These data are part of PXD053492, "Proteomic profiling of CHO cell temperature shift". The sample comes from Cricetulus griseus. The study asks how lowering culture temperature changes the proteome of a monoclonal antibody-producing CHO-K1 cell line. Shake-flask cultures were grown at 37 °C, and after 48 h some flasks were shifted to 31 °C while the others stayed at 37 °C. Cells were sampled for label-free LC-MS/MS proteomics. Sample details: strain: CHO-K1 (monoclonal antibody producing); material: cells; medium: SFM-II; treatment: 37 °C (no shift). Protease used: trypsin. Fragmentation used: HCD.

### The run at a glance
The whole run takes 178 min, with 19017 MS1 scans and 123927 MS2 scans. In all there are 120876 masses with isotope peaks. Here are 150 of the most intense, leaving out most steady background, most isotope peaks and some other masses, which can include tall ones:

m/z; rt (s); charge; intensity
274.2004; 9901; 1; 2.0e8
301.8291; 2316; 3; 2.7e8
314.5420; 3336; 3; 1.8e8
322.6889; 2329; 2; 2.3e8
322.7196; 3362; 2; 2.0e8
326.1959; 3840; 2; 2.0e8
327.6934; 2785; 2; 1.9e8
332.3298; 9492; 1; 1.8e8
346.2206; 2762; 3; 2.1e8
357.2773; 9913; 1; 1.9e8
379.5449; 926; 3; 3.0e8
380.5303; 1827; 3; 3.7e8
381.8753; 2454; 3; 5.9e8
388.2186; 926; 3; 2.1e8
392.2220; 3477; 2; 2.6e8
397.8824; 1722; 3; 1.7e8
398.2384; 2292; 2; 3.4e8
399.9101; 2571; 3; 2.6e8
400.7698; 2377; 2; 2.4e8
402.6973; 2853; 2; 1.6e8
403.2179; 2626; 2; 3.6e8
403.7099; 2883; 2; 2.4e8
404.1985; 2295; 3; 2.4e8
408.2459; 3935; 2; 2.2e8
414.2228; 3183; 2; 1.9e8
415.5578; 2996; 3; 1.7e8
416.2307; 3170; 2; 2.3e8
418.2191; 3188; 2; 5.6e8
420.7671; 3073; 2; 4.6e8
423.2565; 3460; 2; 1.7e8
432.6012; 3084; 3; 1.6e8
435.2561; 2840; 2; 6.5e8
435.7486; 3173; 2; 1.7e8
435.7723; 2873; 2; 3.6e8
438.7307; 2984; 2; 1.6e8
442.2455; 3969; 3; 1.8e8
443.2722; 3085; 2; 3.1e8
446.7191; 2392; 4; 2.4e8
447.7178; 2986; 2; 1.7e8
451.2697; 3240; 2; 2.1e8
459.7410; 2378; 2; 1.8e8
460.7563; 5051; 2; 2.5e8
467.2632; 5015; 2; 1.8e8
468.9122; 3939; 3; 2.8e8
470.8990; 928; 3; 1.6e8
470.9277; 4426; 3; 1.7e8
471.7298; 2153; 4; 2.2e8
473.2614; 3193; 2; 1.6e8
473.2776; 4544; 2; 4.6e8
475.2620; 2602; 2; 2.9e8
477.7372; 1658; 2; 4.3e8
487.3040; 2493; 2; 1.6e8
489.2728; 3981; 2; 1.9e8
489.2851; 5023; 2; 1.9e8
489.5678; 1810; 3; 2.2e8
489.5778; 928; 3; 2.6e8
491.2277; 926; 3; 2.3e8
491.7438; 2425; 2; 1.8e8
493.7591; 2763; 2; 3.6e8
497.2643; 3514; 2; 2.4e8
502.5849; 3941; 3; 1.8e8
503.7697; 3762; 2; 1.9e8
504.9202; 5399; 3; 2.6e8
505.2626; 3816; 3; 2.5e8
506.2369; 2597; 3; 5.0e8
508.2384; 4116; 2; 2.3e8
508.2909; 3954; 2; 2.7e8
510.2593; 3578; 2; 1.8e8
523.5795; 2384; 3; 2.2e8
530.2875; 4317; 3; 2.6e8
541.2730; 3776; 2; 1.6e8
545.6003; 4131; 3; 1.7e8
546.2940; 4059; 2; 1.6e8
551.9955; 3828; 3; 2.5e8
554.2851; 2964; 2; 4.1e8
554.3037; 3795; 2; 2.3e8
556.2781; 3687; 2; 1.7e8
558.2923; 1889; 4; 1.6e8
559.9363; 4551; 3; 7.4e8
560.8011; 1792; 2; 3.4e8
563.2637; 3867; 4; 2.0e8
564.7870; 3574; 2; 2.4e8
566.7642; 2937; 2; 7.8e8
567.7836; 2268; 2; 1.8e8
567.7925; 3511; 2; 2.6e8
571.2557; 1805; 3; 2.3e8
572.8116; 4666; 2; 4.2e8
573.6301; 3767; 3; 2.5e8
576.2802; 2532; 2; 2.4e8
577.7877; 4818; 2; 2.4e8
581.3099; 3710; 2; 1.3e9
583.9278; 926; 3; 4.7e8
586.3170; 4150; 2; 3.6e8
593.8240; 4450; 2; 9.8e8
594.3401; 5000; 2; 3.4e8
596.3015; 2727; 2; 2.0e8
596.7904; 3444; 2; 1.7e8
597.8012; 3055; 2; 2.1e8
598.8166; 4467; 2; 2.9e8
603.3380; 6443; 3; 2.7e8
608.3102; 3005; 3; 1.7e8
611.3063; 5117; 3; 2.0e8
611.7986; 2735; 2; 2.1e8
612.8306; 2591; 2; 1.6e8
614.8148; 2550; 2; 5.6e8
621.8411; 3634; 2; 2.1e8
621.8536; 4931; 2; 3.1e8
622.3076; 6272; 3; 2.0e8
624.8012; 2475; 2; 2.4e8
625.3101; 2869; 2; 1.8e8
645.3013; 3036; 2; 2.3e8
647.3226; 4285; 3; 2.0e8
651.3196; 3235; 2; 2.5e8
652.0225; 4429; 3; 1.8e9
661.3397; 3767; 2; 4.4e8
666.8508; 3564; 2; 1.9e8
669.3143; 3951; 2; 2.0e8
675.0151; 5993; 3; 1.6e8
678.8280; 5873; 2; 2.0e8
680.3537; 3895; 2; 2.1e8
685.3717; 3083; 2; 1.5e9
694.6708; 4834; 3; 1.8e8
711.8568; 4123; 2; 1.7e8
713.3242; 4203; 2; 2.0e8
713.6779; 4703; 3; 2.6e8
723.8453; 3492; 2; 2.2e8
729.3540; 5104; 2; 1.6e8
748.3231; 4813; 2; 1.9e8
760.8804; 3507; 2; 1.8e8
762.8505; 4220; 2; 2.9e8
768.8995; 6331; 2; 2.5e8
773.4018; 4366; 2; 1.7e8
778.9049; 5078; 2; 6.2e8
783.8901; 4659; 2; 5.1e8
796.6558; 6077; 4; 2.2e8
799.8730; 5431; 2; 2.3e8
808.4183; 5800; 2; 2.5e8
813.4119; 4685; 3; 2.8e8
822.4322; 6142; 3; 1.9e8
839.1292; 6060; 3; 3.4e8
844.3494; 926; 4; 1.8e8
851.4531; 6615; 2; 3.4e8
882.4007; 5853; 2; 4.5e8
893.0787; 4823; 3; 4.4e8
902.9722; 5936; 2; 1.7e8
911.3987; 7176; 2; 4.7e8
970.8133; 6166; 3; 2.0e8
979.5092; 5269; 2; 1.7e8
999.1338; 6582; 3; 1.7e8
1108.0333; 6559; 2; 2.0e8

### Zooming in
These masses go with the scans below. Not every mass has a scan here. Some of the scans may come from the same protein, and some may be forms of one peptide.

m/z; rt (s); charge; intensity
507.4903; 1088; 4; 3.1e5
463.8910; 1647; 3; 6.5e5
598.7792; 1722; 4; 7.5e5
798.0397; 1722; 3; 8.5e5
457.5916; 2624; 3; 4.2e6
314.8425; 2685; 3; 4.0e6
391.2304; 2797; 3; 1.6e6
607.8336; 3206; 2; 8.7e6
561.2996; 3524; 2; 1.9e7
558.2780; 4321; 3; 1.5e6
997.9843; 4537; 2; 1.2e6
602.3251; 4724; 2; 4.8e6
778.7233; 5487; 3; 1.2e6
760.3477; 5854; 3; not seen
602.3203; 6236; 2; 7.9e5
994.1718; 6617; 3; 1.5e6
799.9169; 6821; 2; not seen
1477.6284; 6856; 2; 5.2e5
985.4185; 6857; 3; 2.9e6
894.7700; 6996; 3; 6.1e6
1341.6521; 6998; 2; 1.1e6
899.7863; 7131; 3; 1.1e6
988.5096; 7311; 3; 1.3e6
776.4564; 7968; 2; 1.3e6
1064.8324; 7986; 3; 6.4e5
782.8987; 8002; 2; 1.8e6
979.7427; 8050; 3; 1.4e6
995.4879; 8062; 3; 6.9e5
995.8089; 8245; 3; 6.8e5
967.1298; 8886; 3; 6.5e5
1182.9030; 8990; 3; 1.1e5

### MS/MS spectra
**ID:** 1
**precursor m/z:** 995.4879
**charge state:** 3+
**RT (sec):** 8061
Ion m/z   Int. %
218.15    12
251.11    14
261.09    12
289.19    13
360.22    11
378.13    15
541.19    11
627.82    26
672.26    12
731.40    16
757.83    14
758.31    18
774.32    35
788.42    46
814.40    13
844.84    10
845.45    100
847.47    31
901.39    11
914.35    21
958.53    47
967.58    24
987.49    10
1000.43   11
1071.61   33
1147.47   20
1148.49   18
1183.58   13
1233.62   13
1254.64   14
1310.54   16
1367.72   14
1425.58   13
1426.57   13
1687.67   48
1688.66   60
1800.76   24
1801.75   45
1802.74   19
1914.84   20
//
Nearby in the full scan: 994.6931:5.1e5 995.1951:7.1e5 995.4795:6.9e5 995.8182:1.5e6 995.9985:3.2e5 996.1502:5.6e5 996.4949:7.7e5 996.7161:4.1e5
Leading candidate: [Acetyl]-MNGSEGRPEFYDFDLIIIGGGSGGLAAAK [confident]
Source protein: Thioredoxin reductase 1, cytoplasmic (A0A8C2M8P0)
Explained peaks:
y2	218.15
y3	289.19
y4	360.22
internal-DFD	378.13
internal-YDFD	541.19
y9	731.40
b7	774.32
y10	788.42
y11	845.45
y12	958.53
y13	1071.61
b10	1147.47
b11	1310.54
b12	1425.58
b12 iso1	1426.57
b14	1687.67
b14 iso1	1688.66
b15	1800.76
b15 iso1	1801.75

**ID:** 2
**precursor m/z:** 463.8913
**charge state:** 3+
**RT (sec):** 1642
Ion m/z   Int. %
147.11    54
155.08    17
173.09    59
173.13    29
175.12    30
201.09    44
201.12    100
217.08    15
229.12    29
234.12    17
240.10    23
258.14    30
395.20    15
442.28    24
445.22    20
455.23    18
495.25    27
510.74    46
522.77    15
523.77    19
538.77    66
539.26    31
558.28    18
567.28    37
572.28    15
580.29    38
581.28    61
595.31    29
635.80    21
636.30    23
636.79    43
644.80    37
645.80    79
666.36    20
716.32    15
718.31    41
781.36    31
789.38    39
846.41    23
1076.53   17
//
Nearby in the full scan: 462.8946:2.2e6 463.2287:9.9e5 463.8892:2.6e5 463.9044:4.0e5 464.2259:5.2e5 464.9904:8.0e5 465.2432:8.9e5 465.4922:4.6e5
Leading candidate: VEDTVKHDW[Trp->Kynurenin]EK [fairly confident]
Source protein: Thioredoxin reductase 1, cytoplasmic (A0A8C2M8P0)
Explained peaks:
y1	147.11
a2	201.12
b2	229.12
y2-H2O	258.14
y8 2+	523.77
y9-H2O 2+	572.28
y9 2+	581.28
y10-H2O 2+	636.79
y10 2+	645.80
y5	718.31
y6	846.41

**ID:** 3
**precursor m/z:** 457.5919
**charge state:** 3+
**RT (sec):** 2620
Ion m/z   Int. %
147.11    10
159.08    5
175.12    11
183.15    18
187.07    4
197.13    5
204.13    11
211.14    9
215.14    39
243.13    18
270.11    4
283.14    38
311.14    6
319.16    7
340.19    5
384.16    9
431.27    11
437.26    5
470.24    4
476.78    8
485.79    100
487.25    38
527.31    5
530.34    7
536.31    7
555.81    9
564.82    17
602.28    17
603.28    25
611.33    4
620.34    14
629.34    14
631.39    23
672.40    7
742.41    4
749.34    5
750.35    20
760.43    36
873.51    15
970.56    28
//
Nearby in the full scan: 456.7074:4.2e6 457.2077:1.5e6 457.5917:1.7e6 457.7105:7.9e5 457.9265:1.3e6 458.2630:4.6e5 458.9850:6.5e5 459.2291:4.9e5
Leading candidate: IEGTPLETVQKR [confident]
Source protein: NADH dehydrogenase [ubiquinone] 1 beta subcomplex subunit 3 (Ndufb3, G3HUK4)
Explained peaks:
internal-GT	159.08
y1	175.12
internal-PL-CO	183.15
internal-EG	187.07
internal-PL	211.14
a2	215.14
b2	243.13
internal-PLE	340.19
y3	431.27
y7 2+	437.26
y8-H2O 2+	476.78
y8 2+	485.79
y9-H2O 2+	527.31
y4	530.34
y9 2+	536.31
y10-H2O 2+	555.81
y10 2+	564.82
b6	611.33
y11-H2O 2+	620.34
y11 2+	629.34
y5	631.39
y6	760.43
y7	873.51
y8	970.56

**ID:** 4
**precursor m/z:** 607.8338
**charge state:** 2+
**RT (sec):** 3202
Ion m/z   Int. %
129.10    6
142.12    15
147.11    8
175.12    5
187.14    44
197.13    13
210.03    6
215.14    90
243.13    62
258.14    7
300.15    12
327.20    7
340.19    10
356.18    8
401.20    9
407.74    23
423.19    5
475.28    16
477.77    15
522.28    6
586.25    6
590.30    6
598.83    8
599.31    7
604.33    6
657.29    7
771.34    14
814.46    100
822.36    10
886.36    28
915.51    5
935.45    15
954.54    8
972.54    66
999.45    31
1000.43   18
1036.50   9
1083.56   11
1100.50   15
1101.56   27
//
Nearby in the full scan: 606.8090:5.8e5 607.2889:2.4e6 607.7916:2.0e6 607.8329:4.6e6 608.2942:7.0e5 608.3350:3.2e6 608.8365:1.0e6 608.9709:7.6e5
Against scan 3, the neutral mass is about 156.10 Da lighter. The peaks in common include that scan's b2. Moved by the same mass, divided by the ion's charge: that scan's y5 to 475.28 (y4 here), y6 to 604.33 (y5 here), y8 to 814.46 (y7 here), y8 2+ to 407.74 (y7 2+ here).
Leading candidate: IEGTPLETVQK [confident]
Source protein: NADH dehydrogenase [ubiquinone] 1 beta subcomplex subunit 3 (Ndufb3, G3HUK4)
Explained peaks:
y1-H2O	129.10
y1	147.11
a2	215.14
b2	243.13
y2-NH3	258.14
b3	300.15
internal-PLE	340.19
b4	401.20
y7 2+	407.74
y4	475.28
y9-H2O 2+	477.77
parent-H2O 2+	598.83
parent-NH3 2+	599.31
y5	604.33
y7	814.46
y8	915.51
y9	972.54
y10-H2O	1083.56

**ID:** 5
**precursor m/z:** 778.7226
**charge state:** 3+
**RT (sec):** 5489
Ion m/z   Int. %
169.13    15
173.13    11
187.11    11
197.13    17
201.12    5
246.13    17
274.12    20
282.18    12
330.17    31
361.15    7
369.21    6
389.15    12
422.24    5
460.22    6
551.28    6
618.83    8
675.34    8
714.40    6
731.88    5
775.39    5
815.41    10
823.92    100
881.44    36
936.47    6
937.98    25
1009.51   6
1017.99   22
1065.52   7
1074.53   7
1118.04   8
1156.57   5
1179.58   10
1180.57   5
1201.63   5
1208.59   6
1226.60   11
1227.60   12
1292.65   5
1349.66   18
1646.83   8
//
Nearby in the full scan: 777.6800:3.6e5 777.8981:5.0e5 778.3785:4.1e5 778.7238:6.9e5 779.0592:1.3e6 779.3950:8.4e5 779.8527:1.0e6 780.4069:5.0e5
Leading candidate: VSLC[Carbamidomethyl]IDPSLGLNEEQKEFQK [confident]
Source protein: Isobutyryl-CoA dehydrogenase, mitochondrial (Acad8, A0A9J7FW54)
Explained peaks:
internal-SL-CO	173.13
b2	187.11
internal-SL	201.12
internal-LC[Carbamidomethyl]-CO	246.13
internal-LC[Carbamidomethyl]	274.12
b3-H2O	282.18
internal-SLC[Carbamidomethyl]	361.15
internal-C[Carbamidomethyl]ID	389.15
y3	422.24
b4	460.22
y4	551.28
y11 2+	675.34
y12 2+	731.88
y13 2+	775.39
y14-NH3 2+	815.41
y14 2+	823.92
y15 2+	881.44
y7	936.47
y16 2+	937.98
y17 2+	1017.99
y8	1065.52
y18 2+	1074.53
y19 2+	1118.04
y9	1179.58
y10	1292.65
y11	1349.66
y14	1646.83

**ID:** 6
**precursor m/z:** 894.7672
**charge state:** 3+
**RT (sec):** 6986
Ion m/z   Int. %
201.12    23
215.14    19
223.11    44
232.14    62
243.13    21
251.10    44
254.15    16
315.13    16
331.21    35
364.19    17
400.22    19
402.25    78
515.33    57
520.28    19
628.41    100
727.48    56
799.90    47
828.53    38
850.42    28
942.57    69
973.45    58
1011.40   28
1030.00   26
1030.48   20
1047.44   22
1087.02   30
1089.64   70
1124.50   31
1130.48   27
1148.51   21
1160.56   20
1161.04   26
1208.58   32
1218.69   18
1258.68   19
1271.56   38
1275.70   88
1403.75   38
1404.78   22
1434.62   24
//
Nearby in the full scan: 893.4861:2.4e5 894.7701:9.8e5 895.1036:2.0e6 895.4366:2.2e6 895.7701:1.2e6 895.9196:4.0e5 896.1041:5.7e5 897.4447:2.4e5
Leading candidate: VTAQSTNSEETMQGEFNTVLLAVGR [confident]
Source protein: Thioredoxin reductase 1, cytoplasmic (A0A8C2M8P0)
Explained peaks:
b2	201.12
y2	232.14
b3-H2O	254.15
internal-QGE	315.13
y3	331.21
b4	400.22
y4	402.25
y5	515.33
y6	628.41
y7	727.48
y8	828.53
y9	942.57
y10	1089.64
b11	1148.51
y11	1218.69
y12-NH3	1258.68
y12	1275.70

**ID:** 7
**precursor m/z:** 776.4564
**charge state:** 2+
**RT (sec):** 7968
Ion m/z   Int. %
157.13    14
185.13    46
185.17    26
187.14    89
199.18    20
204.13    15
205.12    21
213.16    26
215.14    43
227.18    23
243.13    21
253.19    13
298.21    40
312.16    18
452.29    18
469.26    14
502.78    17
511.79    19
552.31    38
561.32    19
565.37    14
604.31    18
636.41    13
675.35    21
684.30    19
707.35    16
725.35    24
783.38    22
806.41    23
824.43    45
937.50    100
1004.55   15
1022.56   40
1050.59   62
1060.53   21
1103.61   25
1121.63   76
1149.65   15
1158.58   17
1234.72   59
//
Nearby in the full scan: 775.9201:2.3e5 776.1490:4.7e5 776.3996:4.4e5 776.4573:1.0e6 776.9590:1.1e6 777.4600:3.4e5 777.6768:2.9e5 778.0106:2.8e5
Leading candidate: IAIPGLAGAGNSVLLVS [confident]
Source protein: Polypyrimidine tract-binding protein 1 (LOC113838085, A0A8C2LBW3)
Explained peaks:
a2	157.13
b2	185.13
y2	205.12
b3	298.21
b5	452.29
b6	565.37
b7	636.41
b12-H2O	1004.55
b12	1022.56
b13-H2O	1103.61
b13	1121.63
b14	1234.72

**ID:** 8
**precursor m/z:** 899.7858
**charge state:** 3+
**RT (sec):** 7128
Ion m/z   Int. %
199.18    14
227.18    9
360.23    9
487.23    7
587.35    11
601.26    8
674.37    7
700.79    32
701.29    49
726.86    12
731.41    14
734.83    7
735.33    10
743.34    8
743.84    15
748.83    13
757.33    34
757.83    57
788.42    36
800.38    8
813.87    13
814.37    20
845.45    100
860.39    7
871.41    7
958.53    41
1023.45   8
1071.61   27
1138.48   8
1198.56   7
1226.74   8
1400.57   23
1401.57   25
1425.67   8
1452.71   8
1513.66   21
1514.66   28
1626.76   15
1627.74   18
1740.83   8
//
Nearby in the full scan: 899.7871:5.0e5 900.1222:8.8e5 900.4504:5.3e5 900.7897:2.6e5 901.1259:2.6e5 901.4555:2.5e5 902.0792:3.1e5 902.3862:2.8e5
Compared with scan 1, the neutral mass is about 287.11 Da lighter. The peaks in common include scan 1's y4, y9, y10, y11, y12 and y13. Moved by the same mass: that scan's b10 to 860.39 (b8 here), b11 to 1023.45 (b9 here), b12 to 1138.48 (b10 here), b14 to 1400.57 (b12 here), b15 to 1513.66 (b13 here).
Leading candidate: GSEGRPEFYDFDLIIIGGGSGGLAAAK [confident]
Source protein: Thioredoxin reductase 1, cytoplasmic (A0A8C2M8P0)
Explained peaks:
internal-LI-CO	199.18
internal-LI	227.18
y4	360.23
b5	487.23
y7	587.35
b12 2+	700.79
b12 2+ iso1	701.29
y9	731.41
b13 2+	757.33
b13 2+ iso1	757.83
y10	788.42
b14 2+	813.87
b14 2+ iso1	814.37
y11	845.45
b8	860.39
y12	958.53
b9	1023.45
y13	1071.61
b10	1138.48
b12	1400.57
b12 iso1	1401.57
b13	1513.66
b13 iso1	1514.66
b14	1626.76

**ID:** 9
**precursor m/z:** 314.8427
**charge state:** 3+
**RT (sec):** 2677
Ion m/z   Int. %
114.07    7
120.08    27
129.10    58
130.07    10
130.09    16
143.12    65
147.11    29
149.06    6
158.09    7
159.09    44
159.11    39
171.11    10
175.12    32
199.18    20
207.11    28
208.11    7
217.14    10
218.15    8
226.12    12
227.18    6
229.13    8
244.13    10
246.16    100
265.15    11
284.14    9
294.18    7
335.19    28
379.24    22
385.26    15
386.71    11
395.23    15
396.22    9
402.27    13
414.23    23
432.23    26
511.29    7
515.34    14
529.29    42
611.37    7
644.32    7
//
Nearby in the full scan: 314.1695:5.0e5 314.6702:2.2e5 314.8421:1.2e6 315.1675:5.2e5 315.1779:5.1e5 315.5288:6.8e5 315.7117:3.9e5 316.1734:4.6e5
Leading candidate: GLKDPWAR [confident]
Source protein: NADH dehydrogenase [ubiquinone] 1 beta subcomplex subunit 3 (Ndufb3, G3HUK4)
Explained peaks:
a2	143.12
y1-NH3	158.09
imm(W)	159.09
b2	171.11
y1	175.12
y3-NH3 2+	208.11
y2-NH3	229.13
internal-KD	244.13
y2	246.16
y4 2+	265.15
internal-PW	284.14
y6 2+	386.71
b4-H2O	396.22
b4	414.23
y3	432.23
b5	511.29
y4	529.29
y5	644.32

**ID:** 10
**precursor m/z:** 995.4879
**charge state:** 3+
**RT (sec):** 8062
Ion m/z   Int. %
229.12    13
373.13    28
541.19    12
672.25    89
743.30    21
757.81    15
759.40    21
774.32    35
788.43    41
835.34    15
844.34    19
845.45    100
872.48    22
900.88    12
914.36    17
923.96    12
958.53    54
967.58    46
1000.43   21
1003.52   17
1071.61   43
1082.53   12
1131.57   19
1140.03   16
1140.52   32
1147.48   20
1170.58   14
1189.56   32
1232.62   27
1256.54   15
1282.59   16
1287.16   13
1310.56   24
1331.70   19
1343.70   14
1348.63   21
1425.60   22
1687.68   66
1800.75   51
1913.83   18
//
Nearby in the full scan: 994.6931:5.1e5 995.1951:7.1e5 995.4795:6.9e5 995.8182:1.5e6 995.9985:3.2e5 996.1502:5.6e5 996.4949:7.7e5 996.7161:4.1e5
Same precursor as scan 1 and at about the same time. The peaks in common include scan 1's b11, b12, b14, b15, y10, y11, y12 and y13.
Leading candidate: [Acetyl]-MNGSEGRPEFYDFDLIIIGGGSGGLAAAK [fairly confident]
Source protein: Thioredoxin reductase 1, cytoplasmic (A0A8C2M8P0)
Explained peaks:
internal-DL	229.12
internal-YDFD	541.19
b7	774.32
y10	788.43
b14-H2O 2+	835.34
b14 2+	844.34
y11	845.45
b15 2+	900.88
y12	958.53
b9	1000.43
y13	1071.61
b10	1147.48
b11	1310.56
b26 2+	1348.63
b12	1425.60
b14	1687.68
b15	1800.75
b16	1913.83

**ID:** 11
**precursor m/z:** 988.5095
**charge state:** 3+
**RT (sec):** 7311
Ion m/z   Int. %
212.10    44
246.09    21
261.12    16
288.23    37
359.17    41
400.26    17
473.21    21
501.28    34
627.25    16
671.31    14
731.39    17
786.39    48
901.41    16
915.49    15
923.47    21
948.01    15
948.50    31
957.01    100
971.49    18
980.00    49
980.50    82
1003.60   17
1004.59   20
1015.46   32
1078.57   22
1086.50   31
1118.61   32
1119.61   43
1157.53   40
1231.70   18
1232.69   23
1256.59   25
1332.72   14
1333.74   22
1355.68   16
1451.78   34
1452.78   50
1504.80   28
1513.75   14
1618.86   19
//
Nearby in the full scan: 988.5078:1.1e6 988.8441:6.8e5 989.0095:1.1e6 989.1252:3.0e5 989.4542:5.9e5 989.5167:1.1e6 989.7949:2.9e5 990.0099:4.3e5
Leading candidate: TGKIPVTDEEQTNVPYIYAIGDILEGK [tentative]
Source protein: Thioredoxin reductase 1, cytoplasmic (A0A8C2M8P0), if the peptide is right
Explained peaks:
b4	400.26
y7	731.39
b9-H2O	923.47
y10	1078.57
y13	1451.78
y13 iso1	1452.78

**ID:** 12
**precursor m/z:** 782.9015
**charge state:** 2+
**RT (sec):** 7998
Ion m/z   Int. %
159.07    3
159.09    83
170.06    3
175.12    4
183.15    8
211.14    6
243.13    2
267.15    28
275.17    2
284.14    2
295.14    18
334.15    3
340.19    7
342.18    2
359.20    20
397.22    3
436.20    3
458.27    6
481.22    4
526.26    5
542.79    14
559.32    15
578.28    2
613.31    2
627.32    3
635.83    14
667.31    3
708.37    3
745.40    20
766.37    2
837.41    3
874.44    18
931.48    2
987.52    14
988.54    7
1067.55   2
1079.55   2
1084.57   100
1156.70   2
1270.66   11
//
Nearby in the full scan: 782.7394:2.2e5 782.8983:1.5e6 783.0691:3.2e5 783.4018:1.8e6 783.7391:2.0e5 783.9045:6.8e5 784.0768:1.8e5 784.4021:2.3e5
Leading candidate: FFWPLEWTVPSR [confident]
Source protein: Thioredoxin reductase 1, cytoplasmic (A0A8C2M8P0)
Explained peaks:
imm(W)	159.09
y1	175.12
internal-PL-CO	183.15
internal-PL	211.14
internal-LE	243.13
a2	267.15
internal-WP	284.14
b2	295.14
internal-FW	334.15
internal-PLE	340.19
y3-NH3	342.18
y3	359.20
internal-WPL	397.22
y4	458.27
b3	481.22
internal-WPLE	526.26
y9 2+	542.79
y5	559.32
y10-NH3 2+	627.32
y10 2+	635.83
y6	745.40
y7	874.44
y8	987.52
y9-NH3	1067.55
y9	1084.57
y10	1270.66

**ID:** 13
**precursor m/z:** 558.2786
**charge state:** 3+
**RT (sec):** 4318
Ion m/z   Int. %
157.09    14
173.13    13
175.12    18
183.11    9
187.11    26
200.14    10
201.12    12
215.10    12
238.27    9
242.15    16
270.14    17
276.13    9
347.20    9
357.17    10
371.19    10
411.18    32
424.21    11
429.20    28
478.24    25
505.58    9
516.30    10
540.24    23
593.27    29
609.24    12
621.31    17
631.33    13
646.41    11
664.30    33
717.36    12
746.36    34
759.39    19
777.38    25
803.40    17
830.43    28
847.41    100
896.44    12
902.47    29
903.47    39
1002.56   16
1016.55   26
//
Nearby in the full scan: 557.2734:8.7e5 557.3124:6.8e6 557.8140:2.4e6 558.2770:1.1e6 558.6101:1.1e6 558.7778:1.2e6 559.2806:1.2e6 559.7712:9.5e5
Leading candidate: NQHLQFQLADMATR [confident]
Source protein: Isobutyryl-CoA dehydrogenase, mitochondrial (Acad8, A0A9J7FW54)
Explained peaks:
y1	175.12
y3	347.20
y4	478.24
y5	593.27
b5	621.31
y6	664.30
y7	777.38
b7	896.44

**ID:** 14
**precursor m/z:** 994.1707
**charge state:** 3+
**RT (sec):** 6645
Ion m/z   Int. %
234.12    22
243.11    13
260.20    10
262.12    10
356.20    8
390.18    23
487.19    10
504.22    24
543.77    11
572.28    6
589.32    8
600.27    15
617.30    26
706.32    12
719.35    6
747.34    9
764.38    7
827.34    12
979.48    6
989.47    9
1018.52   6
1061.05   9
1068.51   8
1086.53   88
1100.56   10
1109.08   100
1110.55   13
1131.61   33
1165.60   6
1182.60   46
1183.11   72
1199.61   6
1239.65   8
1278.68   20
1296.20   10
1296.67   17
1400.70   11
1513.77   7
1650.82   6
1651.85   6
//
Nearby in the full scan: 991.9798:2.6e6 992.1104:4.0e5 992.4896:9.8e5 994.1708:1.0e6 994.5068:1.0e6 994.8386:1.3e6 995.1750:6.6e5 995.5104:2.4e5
Leading candidate: NFQNIFPPSATLHLSNIPPSVSEDDLK [confident]
Source protein: Polypyrimidine tract-binding protein 1 (LOC113838085, A0A8C2LBW3)
Explained peaks:
a2	234.12
internal-QN	243.11
y2	260.20
b2	262.12
b3	390.18
b4-NH3	487.19
b4	504.22
y10 2+	543.77
b5-NH3	600.27
b5	617.30
y6	706.32
b6-NH3	747.34
b6	764.38
y9	989.47
y10-H2O	1068.51
y10	1086.53
y21-NH3 2+	1100.56
y21 2+	1109.08
y22 2+	1182.60
y22 2+ iso1	1183.11
y11	1199.61
y13	1400.70
y14	1513.77
y15	1650.82

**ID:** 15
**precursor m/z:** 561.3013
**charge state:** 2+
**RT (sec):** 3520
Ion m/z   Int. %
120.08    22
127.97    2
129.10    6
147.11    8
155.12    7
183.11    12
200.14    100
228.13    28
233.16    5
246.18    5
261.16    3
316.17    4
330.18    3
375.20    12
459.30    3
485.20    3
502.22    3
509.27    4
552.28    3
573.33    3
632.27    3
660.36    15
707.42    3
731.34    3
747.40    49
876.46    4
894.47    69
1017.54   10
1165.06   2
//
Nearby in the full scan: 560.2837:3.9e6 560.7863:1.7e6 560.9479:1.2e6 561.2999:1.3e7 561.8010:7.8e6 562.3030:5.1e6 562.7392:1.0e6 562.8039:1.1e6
Leading candidate: NLFSSNGGVVK [confident]
Source protein: Polypyrimidine tract-binding protein 1 (LOC113838085, A0A8C2LBW3)
Explained peaks:
imm(F)	120.08
y1-H2O	129.10
y1	147.11
a2	200.14
b2	228.13
internal-LF-CO	233.16
y2	246.18
internal-LF	261.16
b3	375.20
y5	459.30
y6	573.33
y7	660.36
y8	747.40
y9-H2O	876.46
y9	894.47

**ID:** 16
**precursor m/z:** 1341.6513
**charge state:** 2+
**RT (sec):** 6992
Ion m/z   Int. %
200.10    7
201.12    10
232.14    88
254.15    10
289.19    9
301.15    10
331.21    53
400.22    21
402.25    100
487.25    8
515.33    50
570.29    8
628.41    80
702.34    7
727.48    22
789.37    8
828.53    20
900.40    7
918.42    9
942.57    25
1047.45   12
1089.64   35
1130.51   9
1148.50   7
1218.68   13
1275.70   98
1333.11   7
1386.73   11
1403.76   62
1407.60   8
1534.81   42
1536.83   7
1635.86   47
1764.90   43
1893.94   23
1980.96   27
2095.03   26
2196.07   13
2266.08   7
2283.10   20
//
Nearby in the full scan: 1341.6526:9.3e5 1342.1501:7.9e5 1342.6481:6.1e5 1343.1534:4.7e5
Same neutral mass as scan 6, at another charge and at about the same time. Recurring here: scan 6's y5, y6, y7, y8, y9, y10, y11 and y12.
Leading candidate: VTAQSTNSEETMQGEFNTVLLAVGR [confident]
Source protein: Thioredoxin reductase 1, cytoplasmic (A0A8C2M8P0)
Explained peaks:
internal-AQ	200.10
b2	201.12
y2	232.14
b3-H2O	254.15
internal-TAQ	301.15
y3	331.21
b4	400.22
y4	402.25
b5	487.25
y5	515.33
b6-H2O	570.29
y6	628.41
b7	702.34
y7	727.48
b8	789.37
y8	828.53
b9-H2O	900.40
b9	918.42
y9	942.57
b10	1047.45
y10	1089.64
b11-H2O	1130.51
b11	1148.50
y11	1218.68
y12	1275.70
y13-NH3	1386.73
y13	1403.76
b13	1407.60
y14	1534.81
y15	1635.86
y16	1764.90
y17	1893.94
y18	1980.96
y19	2095.03
y20	2196.07
y21-NH3	2266.08
y21	2283.10

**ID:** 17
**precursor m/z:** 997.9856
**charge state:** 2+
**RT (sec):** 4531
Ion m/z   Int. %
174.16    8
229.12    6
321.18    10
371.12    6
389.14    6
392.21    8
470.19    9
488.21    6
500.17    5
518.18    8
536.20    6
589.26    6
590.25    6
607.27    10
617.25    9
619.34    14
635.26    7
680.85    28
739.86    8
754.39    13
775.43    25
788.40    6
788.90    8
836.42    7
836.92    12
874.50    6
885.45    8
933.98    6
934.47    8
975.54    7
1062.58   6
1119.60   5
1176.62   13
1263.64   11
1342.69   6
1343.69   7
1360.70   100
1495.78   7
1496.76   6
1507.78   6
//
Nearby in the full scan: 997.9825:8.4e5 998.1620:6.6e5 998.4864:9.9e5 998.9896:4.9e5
Leading candidate: VEDGSFPSGGSTVGVNLASSK [confident]
Source protein: Protein enabled homolog (A0A8C2QHJ9)
Explained peaks:
b2	229.12
y3	321.18
y4	392.21
b5-H2O	470.19
b5	488.21
a6	607.27
b6-H2O	617.25
y6	619.34
b6	635.26
y15 2+	680.85
y16 2+	754.39
y8	775.43
y17-H2O 2+	788.90
y9	874.50
y10	975.54
y11	1062.58
y12	1119.60
y13	1176.62
y14	1263.64
y15-H2O	1342.69
y15-NH3	1343.69
y15	1360.70
y16	1507.78

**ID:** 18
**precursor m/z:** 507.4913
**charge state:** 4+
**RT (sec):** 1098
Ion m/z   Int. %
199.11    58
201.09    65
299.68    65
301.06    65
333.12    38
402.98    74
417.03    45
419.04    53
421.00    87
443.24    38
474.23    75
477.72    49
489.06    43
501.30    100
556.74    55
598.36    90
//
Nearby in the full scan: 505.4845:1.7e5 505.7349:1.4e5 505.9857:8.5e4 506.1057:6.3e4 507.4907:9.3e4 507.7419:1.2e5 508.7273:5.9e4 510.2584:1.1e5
Leading candidate: TPSPKEEDEEAESPPEKK [tentative]
Source protein: Nuclear ubiquitous casein and cyclin-dependent kinase substrate 1 isoform X3 (Nucks1, A0A9J7G189), if the peptide is right
Explained peaks:
b2	199.11
y5 2+	299.68
y8 2+	443.24
y4	501.30
y5	598.36

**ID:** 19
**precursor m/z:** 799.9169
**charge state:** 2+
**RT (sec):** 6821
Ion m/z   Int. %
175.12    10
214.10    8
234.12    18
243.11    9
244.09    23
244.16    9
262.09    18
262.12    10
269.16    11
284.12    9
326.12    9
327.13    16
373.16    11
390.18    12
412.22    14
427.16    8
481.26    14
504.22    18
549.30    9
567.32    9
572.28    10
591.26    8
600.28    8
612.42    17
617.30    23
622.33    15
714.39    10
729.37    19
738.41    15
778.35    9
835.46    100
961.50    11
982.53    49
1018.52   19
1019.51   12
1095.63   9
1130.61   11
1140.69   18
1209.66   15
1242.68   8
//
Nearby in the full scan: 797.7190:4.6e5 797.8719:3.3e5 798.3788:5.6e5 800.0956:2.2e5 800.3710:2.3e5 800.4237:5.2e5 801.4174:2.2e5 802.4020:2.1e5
Against scan 14, this peptide measures about 1381.67 Da lighter. Recurring here: scan 14's b2, b3, b4 and b5.
Leading candidate: NFQNIFPPSATLHL [confident]
Source protein: Polypyrimidine tract-binding protein 1 (LOC113838085, A0A8C2LBW3)
Explained peaks:
a2	234.12
b2	262.12
y2	269.16
b3	390.18
b4	504.22
b5-NH3	600.28
b5	617.30
y7	738.41
y8	835.46
y9	982.53
y10	1095.63
y11	1209.66

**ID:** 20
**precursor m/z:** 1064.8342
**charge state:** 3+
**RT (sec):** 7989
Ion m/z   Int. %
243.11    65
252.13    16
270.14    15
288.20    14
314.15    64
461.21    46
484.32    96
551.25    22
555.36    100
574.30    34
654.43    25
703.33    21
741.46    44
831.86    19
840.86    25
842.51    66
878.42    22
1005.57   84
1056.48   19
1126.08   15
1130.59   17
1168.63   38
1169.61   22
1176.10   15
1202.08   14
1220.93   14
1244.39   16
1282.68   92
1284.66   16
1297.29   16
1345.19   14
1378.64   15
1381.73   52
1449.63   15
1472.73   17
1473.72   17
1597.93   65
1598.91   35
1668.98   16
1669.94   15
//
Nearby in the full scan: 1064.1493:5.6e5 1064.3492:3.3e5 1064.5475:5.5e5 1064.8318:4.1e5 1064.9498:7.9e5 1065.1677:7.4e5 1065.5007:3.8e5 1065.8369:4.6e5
Leading candidate: NQAFIEMNTEEAANTM[Oxidation]VNYYTSVAPVLR [tentative]; or NQAFIEM[Oxidation]NTEEAANTMVNYYTSVAPVLR [doubtful]
These differ only in where the modification sits.
Source protein: Polypyrimidine tract-binding protein 1 (LOC113838085, A0A8C2LBW3)
Explained peaks under the best match:
b2	243.11
y2	288.20
b3	314.15
b4	461.21
y4	484.32
y5	555.36
b5	574.30
y6	654.43
b6	703.33
y7	741.46
y8	842.51
y9	1005.57
y10	1168.63
y11	1282.68
y12	1381.73
b13	1449.63

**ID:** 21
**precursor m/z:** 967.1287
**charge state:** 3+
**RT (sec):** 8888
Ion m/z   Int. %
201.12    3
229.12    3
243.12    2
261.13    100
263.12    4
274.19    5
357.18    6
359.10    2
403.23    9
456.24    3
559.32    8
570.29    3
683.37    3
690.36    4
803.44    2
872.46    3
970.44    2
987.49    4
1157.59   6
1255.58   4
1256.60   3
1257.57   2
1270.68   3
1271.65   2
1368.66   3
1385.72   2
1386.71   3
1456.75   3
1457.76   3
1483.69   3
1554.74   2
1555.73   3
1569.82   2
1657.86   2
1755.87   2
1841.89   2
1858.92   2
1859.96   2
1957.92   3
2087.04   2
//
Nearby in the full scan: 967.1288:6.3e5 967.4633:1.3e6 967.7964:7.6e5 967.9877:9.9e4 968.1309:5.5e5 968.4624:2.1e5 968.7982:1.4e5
Leading candidate: not identified

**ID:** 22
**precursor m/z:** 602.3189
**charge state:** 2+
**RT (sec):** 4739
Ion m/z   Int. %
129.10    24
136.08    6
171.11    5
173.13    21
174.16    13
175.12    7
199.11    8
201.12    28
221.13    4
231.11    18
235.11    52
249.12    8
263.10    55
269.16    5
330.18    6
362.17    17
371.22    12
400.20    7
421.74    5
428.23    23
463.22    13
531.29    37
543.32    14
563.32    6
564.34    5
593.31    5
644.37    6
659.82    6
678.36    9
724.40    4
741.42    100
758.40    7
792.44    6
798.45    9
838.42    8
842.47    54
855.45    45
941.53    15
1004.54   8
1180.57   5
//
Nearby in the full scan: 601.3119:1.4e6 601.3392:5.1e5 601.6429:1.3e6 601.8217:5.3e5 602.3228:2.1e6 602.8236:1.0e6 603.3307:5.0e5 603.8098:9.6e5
Leading candidate: DFVTPTPLGTR [confident]
Source protein: Thioredoxin reductase 1, cytoplasmic (A0A8C2M8P0)
Explained peaks:
internal-LG	171.11
internal-VT-CO	173.13
y1	175.12
internal-TP	199.11
internal-VT	201.12
a2	235.11
b2	263.10
b3	362.17
y7 2+	371.22
y8 2+	421.74
b4	463.22
y5	543.32
parent-H2O 2+	593.31
y6	644.37
y7-NH3	724.40
y7	741.42
y8	842.47
y9	941.53

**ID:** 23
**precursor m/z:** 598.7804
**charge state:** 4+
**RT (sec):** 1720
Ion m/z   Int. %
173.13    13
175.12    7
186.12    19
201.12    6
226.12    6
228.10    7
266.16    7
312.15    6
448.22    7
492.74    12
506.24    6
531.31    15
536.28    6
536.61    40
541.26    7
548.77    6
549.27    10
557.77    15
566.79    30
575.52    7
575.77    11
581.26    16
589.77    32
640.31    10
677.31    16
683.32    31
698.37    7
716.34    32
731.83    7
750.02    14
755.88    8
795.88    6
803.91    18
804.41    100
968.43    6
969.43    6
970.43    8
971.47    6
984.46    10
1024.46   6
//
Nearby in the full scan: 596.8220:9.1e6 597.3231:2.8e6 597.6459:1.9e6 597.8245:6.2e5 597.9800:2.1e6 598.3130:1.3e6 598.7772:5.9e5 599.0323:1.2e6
Leading candidate: GSTVEAEQKEDRSEDAEPVTSK [fairly confident]
Source protein: Protein enabled homolog (A0A8C2QHJ9)
Explained peaks:
b3-H2O	228.10
y5 2+	266.16
y5	531.31
y17 3+	640.31
y18 3+	683.32
y19 3+	716.34
y13 2+	731.83
y20 3+	750.02
y14 2+	795.88
y18 2+	1024.46

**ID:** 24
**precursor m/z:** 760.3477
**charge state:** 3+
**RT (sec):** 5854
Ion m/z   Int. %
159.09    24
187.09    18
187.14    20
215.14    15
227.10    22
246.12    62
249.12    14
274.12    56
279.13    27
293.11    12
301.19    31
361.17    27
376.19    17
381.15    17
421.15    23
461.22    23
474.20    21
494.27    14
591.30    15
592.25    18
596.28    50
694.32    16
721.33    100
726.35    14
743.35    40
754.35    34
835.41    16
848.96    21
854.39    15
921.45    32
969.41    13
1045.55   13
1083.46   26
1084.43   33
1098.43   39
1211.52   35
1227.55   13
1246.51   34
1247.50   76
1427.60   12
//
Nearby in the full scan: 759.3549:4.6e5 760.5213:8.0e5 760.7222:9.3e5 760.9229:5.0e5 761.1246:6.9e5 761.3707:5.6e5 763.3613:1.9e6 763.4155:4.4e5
Leading candidate: KEYC[Carbamidomethyl]ISSDDLFSLPYC[Carbamidomethyl]PGK [fairly confident]
Source protein: Thioredoxin reductase 1, cytoplasmic (A0A8C2M8P0)
Explained peaks:
y3	301.19
y6 2+	361.17
internal-PYC[Carbamidomethyl]	421.15
y4	461.22
y10 2+	591.30
b5	694.32
y6	721.33
parent-H2O 3+	754.35
y8	921.45
b9	1098.43
b10	1211.52
b12-H2O	1427.60

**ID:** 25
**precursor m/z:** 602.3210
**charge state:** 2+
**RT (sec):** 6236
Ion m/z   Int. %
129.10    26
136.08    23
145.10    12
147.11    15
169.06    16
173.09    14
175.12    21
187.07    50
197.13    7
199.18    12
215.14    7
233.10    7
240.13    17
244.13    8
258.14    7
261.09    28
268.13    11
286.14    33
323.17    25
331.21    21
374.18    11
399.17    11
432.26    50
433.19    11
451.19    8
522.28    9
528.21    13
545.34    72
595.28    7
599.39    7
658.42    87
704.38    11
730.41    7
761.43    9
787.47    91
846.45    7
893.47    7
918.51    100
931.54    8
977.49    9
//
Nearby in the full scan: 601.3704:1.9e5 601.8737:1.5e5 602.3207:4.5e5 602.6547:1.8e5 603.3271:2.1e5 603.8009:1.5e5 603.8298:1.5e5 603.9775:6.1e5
Leading candidate: EGVMELLTGVR [confident]
Source protein: Probable proline--tRNA ligase, mitochondrial (Pars2, A0A9J7JG65)
Explained peaks:
b2-H2O	169.06
y1	175.12
b2	187.07
internal-LT-H2O	197.13
internal-LT	215.14
internal-ME-CO	233.10
a3	258.14
internal-ME	261.09
b3-H2O	268.13
b3	286.14
y3	331.21
b4-H2O	399.17
y4	432.26
b5-H2O	528.21
y5	545.34
y6	658.42
y7	787.47
y8	918.51

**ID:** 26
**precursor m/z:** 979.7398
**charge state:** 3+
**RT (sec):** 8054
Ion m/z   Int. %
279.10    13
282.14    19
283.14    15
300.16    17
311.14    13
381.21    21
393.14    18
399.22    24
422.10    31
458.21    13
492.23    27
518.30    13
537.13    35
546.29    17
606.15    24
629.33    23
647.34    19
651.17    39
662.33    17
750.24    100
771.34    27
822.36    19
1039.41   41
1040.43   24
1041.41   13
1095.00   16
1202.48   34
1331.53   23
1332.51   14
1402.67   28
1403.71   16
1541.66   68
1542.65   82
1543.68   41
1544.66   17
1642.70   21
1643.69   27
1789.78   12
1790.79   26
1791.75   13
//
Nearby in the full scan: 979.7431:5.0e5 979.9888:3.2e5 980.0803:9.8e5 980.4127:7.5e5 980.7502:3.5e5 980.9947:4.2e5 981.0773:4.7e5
Leading candidate: C[Pyro-carbamidomethyl]DYDNVPTTVFTPLEYGC[Carbamidomethyl]C[Carbamidomethyl]GLSEEK [leaning]
Source protein: Thioredoxin reductase 1, cytoplasmic (A0A8C2M8P0), if the peptide is right
Explained peaks:
internal-DY	279.10
internal-PTT-H2O	282.14
internal-PTT	300.16
internal-YDN	393.14
internal-VPTT	399.22
b3	422.10
y4	492.23
b4	537.13
internal-PTTVF	546.29
internal-PTTVFT	647.34
b5	651.17
y6	662.33
b6	750.24
y13 2+	771.34
y7	822.36
y9	1039.41
y10	1202.48
y11	1331.53
y13	1541.66
y13 iso1	1542.65
y14	1642.70
y14 iso1	1643.69
y15	1789.78
y15 iso1	1790.79

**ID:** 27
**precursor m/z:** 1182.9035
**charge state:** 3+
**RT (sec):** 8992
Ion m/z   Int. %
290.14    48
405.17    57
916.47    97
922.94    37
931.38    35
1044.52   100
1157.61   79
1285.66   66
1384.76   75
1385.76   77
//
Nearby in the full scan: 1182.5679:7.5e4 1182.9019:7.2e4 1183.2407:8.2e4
Leading candidate: EEAATEIMEHLYDDITEAVVQLQGEVLLDDR with an M+2 precursor [tentative]
Source protein: Probable proline--tRNA ligase, mitochondrial (Pars2, A0A9J7JG65), if the peptide is right
Explained peaks:
y2	290.14
y3	405.17
y8	916.47
y9	1044.52
y10	1157.61
y11	1285.66
y12	1384.76
y12 iso1	1385.76

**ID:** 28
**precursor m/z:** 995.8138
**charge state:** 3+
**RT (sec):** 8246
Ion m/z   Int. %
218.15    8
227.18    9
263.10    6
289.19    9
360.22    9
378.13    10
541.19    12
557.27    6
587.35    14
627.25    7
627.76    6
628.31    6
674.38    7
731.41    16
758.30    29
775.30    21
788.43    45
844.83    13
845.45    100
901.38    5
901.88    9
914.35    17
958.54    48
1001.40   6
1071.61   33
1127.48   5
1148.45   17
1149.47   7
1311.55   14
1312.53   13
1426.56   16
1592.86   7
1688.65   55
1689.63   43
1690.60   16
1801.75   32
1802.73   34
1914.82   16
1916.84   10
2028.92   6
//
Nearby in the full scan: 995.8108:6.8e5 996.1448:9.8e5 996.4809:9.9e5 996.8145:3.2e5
Leading candidate: [Carbamyl]-MNGSEGRPEFYDFDLIIIGGGSGGLAAAK [doubtful]
Source protein: Thioredoxin reductase 1, cytoplasmic (A0A8C2M8P0), if the peptide is right
Explained peaks:
y2	218.15
internal-LI	227.18
internal-DF	263.10
y3	289.19
y4	360.22
internal-DFD	378.13
internal-YDFD	541.19
y7	587.35
y8	674.38
y9	731.41
b7-NH3	758.30
b7	775.30
y10	788.43
b14 2+	844.83
y11	845.45
b15 2+	901.38
b15 2+ iso1	901.88
y12	958.54
b9	1001.40
y13	1071.61
b11	1311.55
b12	1426.56
b14	1688.65
b15	1801.75
b16	1914.82

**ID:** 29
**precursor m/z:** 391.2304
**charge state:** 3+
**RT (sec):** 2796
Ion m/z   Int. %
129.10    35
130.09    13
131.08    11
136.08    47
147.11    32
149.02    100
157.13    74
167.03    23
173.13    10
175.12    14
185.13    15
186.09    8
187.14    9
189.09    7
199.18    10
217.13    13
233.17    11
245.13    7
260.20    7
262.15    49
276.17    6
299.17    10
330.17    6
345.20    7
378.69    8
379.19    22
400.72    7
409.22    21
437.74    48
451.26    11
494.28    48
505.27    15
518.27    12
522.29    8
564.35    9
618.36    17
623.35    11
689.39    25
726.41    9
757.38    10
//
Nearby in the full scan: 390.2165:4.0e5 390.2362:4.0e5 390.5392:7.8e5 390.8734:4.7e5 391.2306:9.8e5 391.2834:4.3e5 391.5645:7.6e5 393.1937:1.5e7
Leading candidate: ALLGQALKDSR [confident]
Source protein: Thioredoxin reductase 1, cytoplasmic (A0A8C2M8P0)
Explained peaks:
a2	157.13
y1	175.12
b2	185.13
y2	262.15
internal-LGQ	299.17
y6 2+	345.20
y7-NH3 2+	400.72
y8 2+	437.74
y9 2+	494.28
y4	505.27
y5	618.36
y6	689.39

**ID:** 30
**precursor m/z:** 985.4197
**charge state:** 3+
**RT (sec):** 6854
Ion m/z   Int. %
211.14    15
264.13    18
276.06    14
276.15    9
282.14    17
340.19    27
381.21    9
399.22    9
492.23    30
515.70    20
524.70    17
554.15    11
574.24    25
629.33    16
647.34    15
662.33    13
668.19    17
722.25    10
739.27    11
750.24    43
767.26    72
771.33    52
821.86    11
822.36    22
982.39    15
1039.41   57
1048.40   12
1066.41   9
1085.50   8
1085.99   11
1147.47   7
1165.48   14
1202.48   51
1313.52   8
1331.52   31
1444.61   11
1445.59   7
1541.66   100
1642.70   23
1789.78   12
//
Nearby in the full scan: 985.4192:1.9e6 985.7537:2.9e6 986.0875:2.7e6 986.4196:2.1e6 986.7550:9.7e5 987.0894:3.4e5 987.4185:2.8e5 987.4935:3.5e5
Leading candidate: C[Carbamidomethyl]DYDNVPTTVFTPLEYGC[Carbamidomethyl]C[Carbamidomethyl]GLSEEK [confident]
Source protein: Thioredoxin reductase 1, cytoplasmic (A0A8C2M8P0)
Explained peaks:
internal-PL	211.14
b2	276.06
y2	276.15
internal-PLE	340.19
internal-VPTT	399.22
y4	492.23
b4	554.15
internal-PTTVFT	647.34
y6	662.33
b5	668.19
a6	739.27
b6-NH3	750.24
b6	767.26
y13 2+	771.33
y14 2+	821.86
y7	822.36
y8	982.39
y9	1039.41
b9-H2O	1048.40
b9	1066.41
y19-H2O 2+	1085.50
y19-NH3 2+	1085.99
b10-H2O	1147.47
b10	1165.48
y10	1202.48
y11-H2O	1313.52
y11	1331.52
y12	1444.61
y13	1541.66
y14	1642.70
y15	1789.78

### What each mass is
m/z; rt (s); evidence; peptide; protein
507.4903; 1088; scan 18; TPSPKEEDEEAESPPEKK (uncertain); Nucks1, if the peptide is right
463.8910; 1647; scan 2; VEDTVKHDW[Trp->Kynurenin]EK; Thioredoxin reductase 1, cytoplasmic (A0A8C2M8P0)
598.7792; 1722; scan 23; GSTVEAEQKEDRSEDAEPVTSK; Protein enabled homolog (A0A8C2QHJ9)
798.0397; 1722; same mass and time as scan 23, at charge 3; GSTVEAEQKEDRSEDAEPVTSK; Protein enabled homolog (A0A8C2QHJ9)
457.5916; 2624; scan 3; IEGTPLETVQKR; Ndufb3
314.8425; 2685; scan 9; GLKDPWAR; Ndufb3
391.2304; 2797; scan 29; ALLGQALKDSR; Thioredoxin reductase 1, cytoplasmic (A0A8C2M8P0)
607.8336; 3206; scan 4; IEGTPLETVQK; Ndufb3
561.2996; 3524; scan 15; NLFSSNGGVVK; Polypyrimidine tract-binding protein 1 (A0A8C2LBW3)
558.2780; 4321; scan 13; NQHLQFQLADMATR; Acad8
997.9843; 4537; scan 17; VEDGSFPSGGSTVGVNLASSK; Protein enabled homolog (A0A8C2QHJ9)
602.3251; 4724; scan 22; DFVTPTPLGTR; Thioredoxin reductase 1, cytoplasmic (A0A8C2M8P0)
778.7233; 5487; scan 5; VSLC[Carbamidomethyl]IDPSLGLNEEQKEFQK; Acad8
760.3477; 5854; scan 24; KEYC[Carbamidomethyl]ISSDDLFSLPYC[Carbamidomethyl]PGK; Thioredoxin reductase 1, cytoplasmic (A0A8C2M8P0)
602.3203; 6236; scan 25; EGVMELLTGVR; Pars2
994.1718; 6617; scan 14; NFQNIFPPSATLHLSNIPPSVSEDDLK; Polypyrimidine tract-binding protein 1 (A0A8C2LBW3)
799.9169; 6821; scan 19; NFQNIFPPSATLHL; Polypyrimidine tract-binding protein 1 (A0A8C2LBW3)
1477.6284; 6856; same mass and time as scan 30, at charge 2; C[Carbamidomethyl]DYDNVPTTVFTPLEYGC[Carbamidomethyl]C[Carbamidomethyl]GLSEEK; Thioredoxin reductase 1, cytoplasmic (A0A8C2M8P0)
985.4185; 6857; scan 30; C[Carbamidomethyl]DYDNVPTTVFTPLEYGC[Carbamidomethyl]C[Carbamidomethyl]GLSEEK; Thioredoxin reductase 1, cytoplasmic (A0A8C2M8P0)
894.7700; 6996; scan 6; VTAQSTNSEETMQGEFNTVLLAVGR; Thioredoxin reductase 1, cytoplasmic (A0A8C2M8P0)
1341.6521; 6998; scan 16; VTAQSTNSEETMQGEFNTVLLAVGR; Thioredoxin reductase 1, cytoplasmic (A0A8C2M8P0)
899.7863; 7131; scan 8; GSEGRPEFYDFDLIIIGGGSGGLAAAK; Thioredoxin reductase 1, cytoplasmic (A0A8C2M8P0)
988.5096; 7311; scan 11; TGKIPVTDEEQTNVPYIYAIGDILEGK (uncertain); Thioredoxin reductase 1, cytoplasmic (A0A8C2M8P0), if the peptide is right
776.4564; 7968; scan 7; IAIPGLAGAGNSVLLVS; Polypyrimidine tract-binding protein 1 (A0A8C2LBW3)
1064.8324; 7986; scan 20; NQAFIEMNTEEAANTM[Oxidation]VNYYTSVAPVLR (site uncertain); Polypyrimidine tract-binding protein 1 (A0A8C2LBW3)
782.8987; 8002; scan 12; FFWPLEWTVPSR; Thioredoxin reductase 1, cytoplasmic (A0A8C2M8P0)
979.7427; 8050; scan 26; C[Pyro-carbamidomethyl]DYDNVPTTVFTPLEYGC[Carbamidomethyl]C[Carbamidomethyl]GLSEEK (uncertain); Thioredoxin reductase 1, cytoplasmic (A0A8C2M8P0), if the peptide is right
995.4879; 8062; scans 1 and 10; [Acetyl]-MNGSEGRPEFYDFDLIIIGGGSGGLAAAK; Thioredoxin reductase 1, cytoplasmic (A0A8C2M8P0)
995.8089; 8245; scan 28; [Carbamyl]-MNGSEGRPEFYDFDLIIIGGGSGGLAAAK (only a guess); Thioredoxin reductase 1, cytoplasmic (A0A8C2M8P0), if the peptide is right
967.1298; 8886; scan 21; unknown; -
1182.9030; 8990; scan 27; EEAATEIMEHLYDDITEAVVQLQGEVLLDDR with an M+2 precursor (uncertain); Pars2, if the peptide is right

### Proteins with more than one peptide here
- Scans 1, 2, 6, 8, 10, 12, 16, 22, 24, 29 and 30: 9 peptides of Thioredoxin reductase 1, cytoplasmic (A0A8C2M8P0). These scans cover residues 139-167, 180-190, 212-222, 228-238, 312-330, 407-431, 503-527 and 543-554 of its 635 residues. Scans 11, 26 and 28 may belong here too.
- Scans 3, 4 and 9: 3 peptides of NADH dehydrogenase [ubiquinone] 1 beta subcomplex subunit 3 (Ndufb3, G3HUK4). These scans cover residues 25-36 and 41-48 of its 98 residues.
- Scans 5 and 13: 2 peptides of Isobutyryl-CoA dehydrogenase, mitochondrial (Acad8, A0A9J7FW54). These scans cover residues 92-111 and 373-386 of its 476 residues.
- Scans 7, 14, 15, 19 and 20: 5 peptides of Polypyrimidine tract-binding protein 1 (LOC113838085, A0A8C2LBW3). These scans cover residues 94-121, 350-366 and 469-506 of its 555 residues.
- Scans 17 and 23: 2 peptides of Protein enabled homolog (A0A8C2QHJ9). These scans cover residues 609-629 and 664-685 of its 772 residues.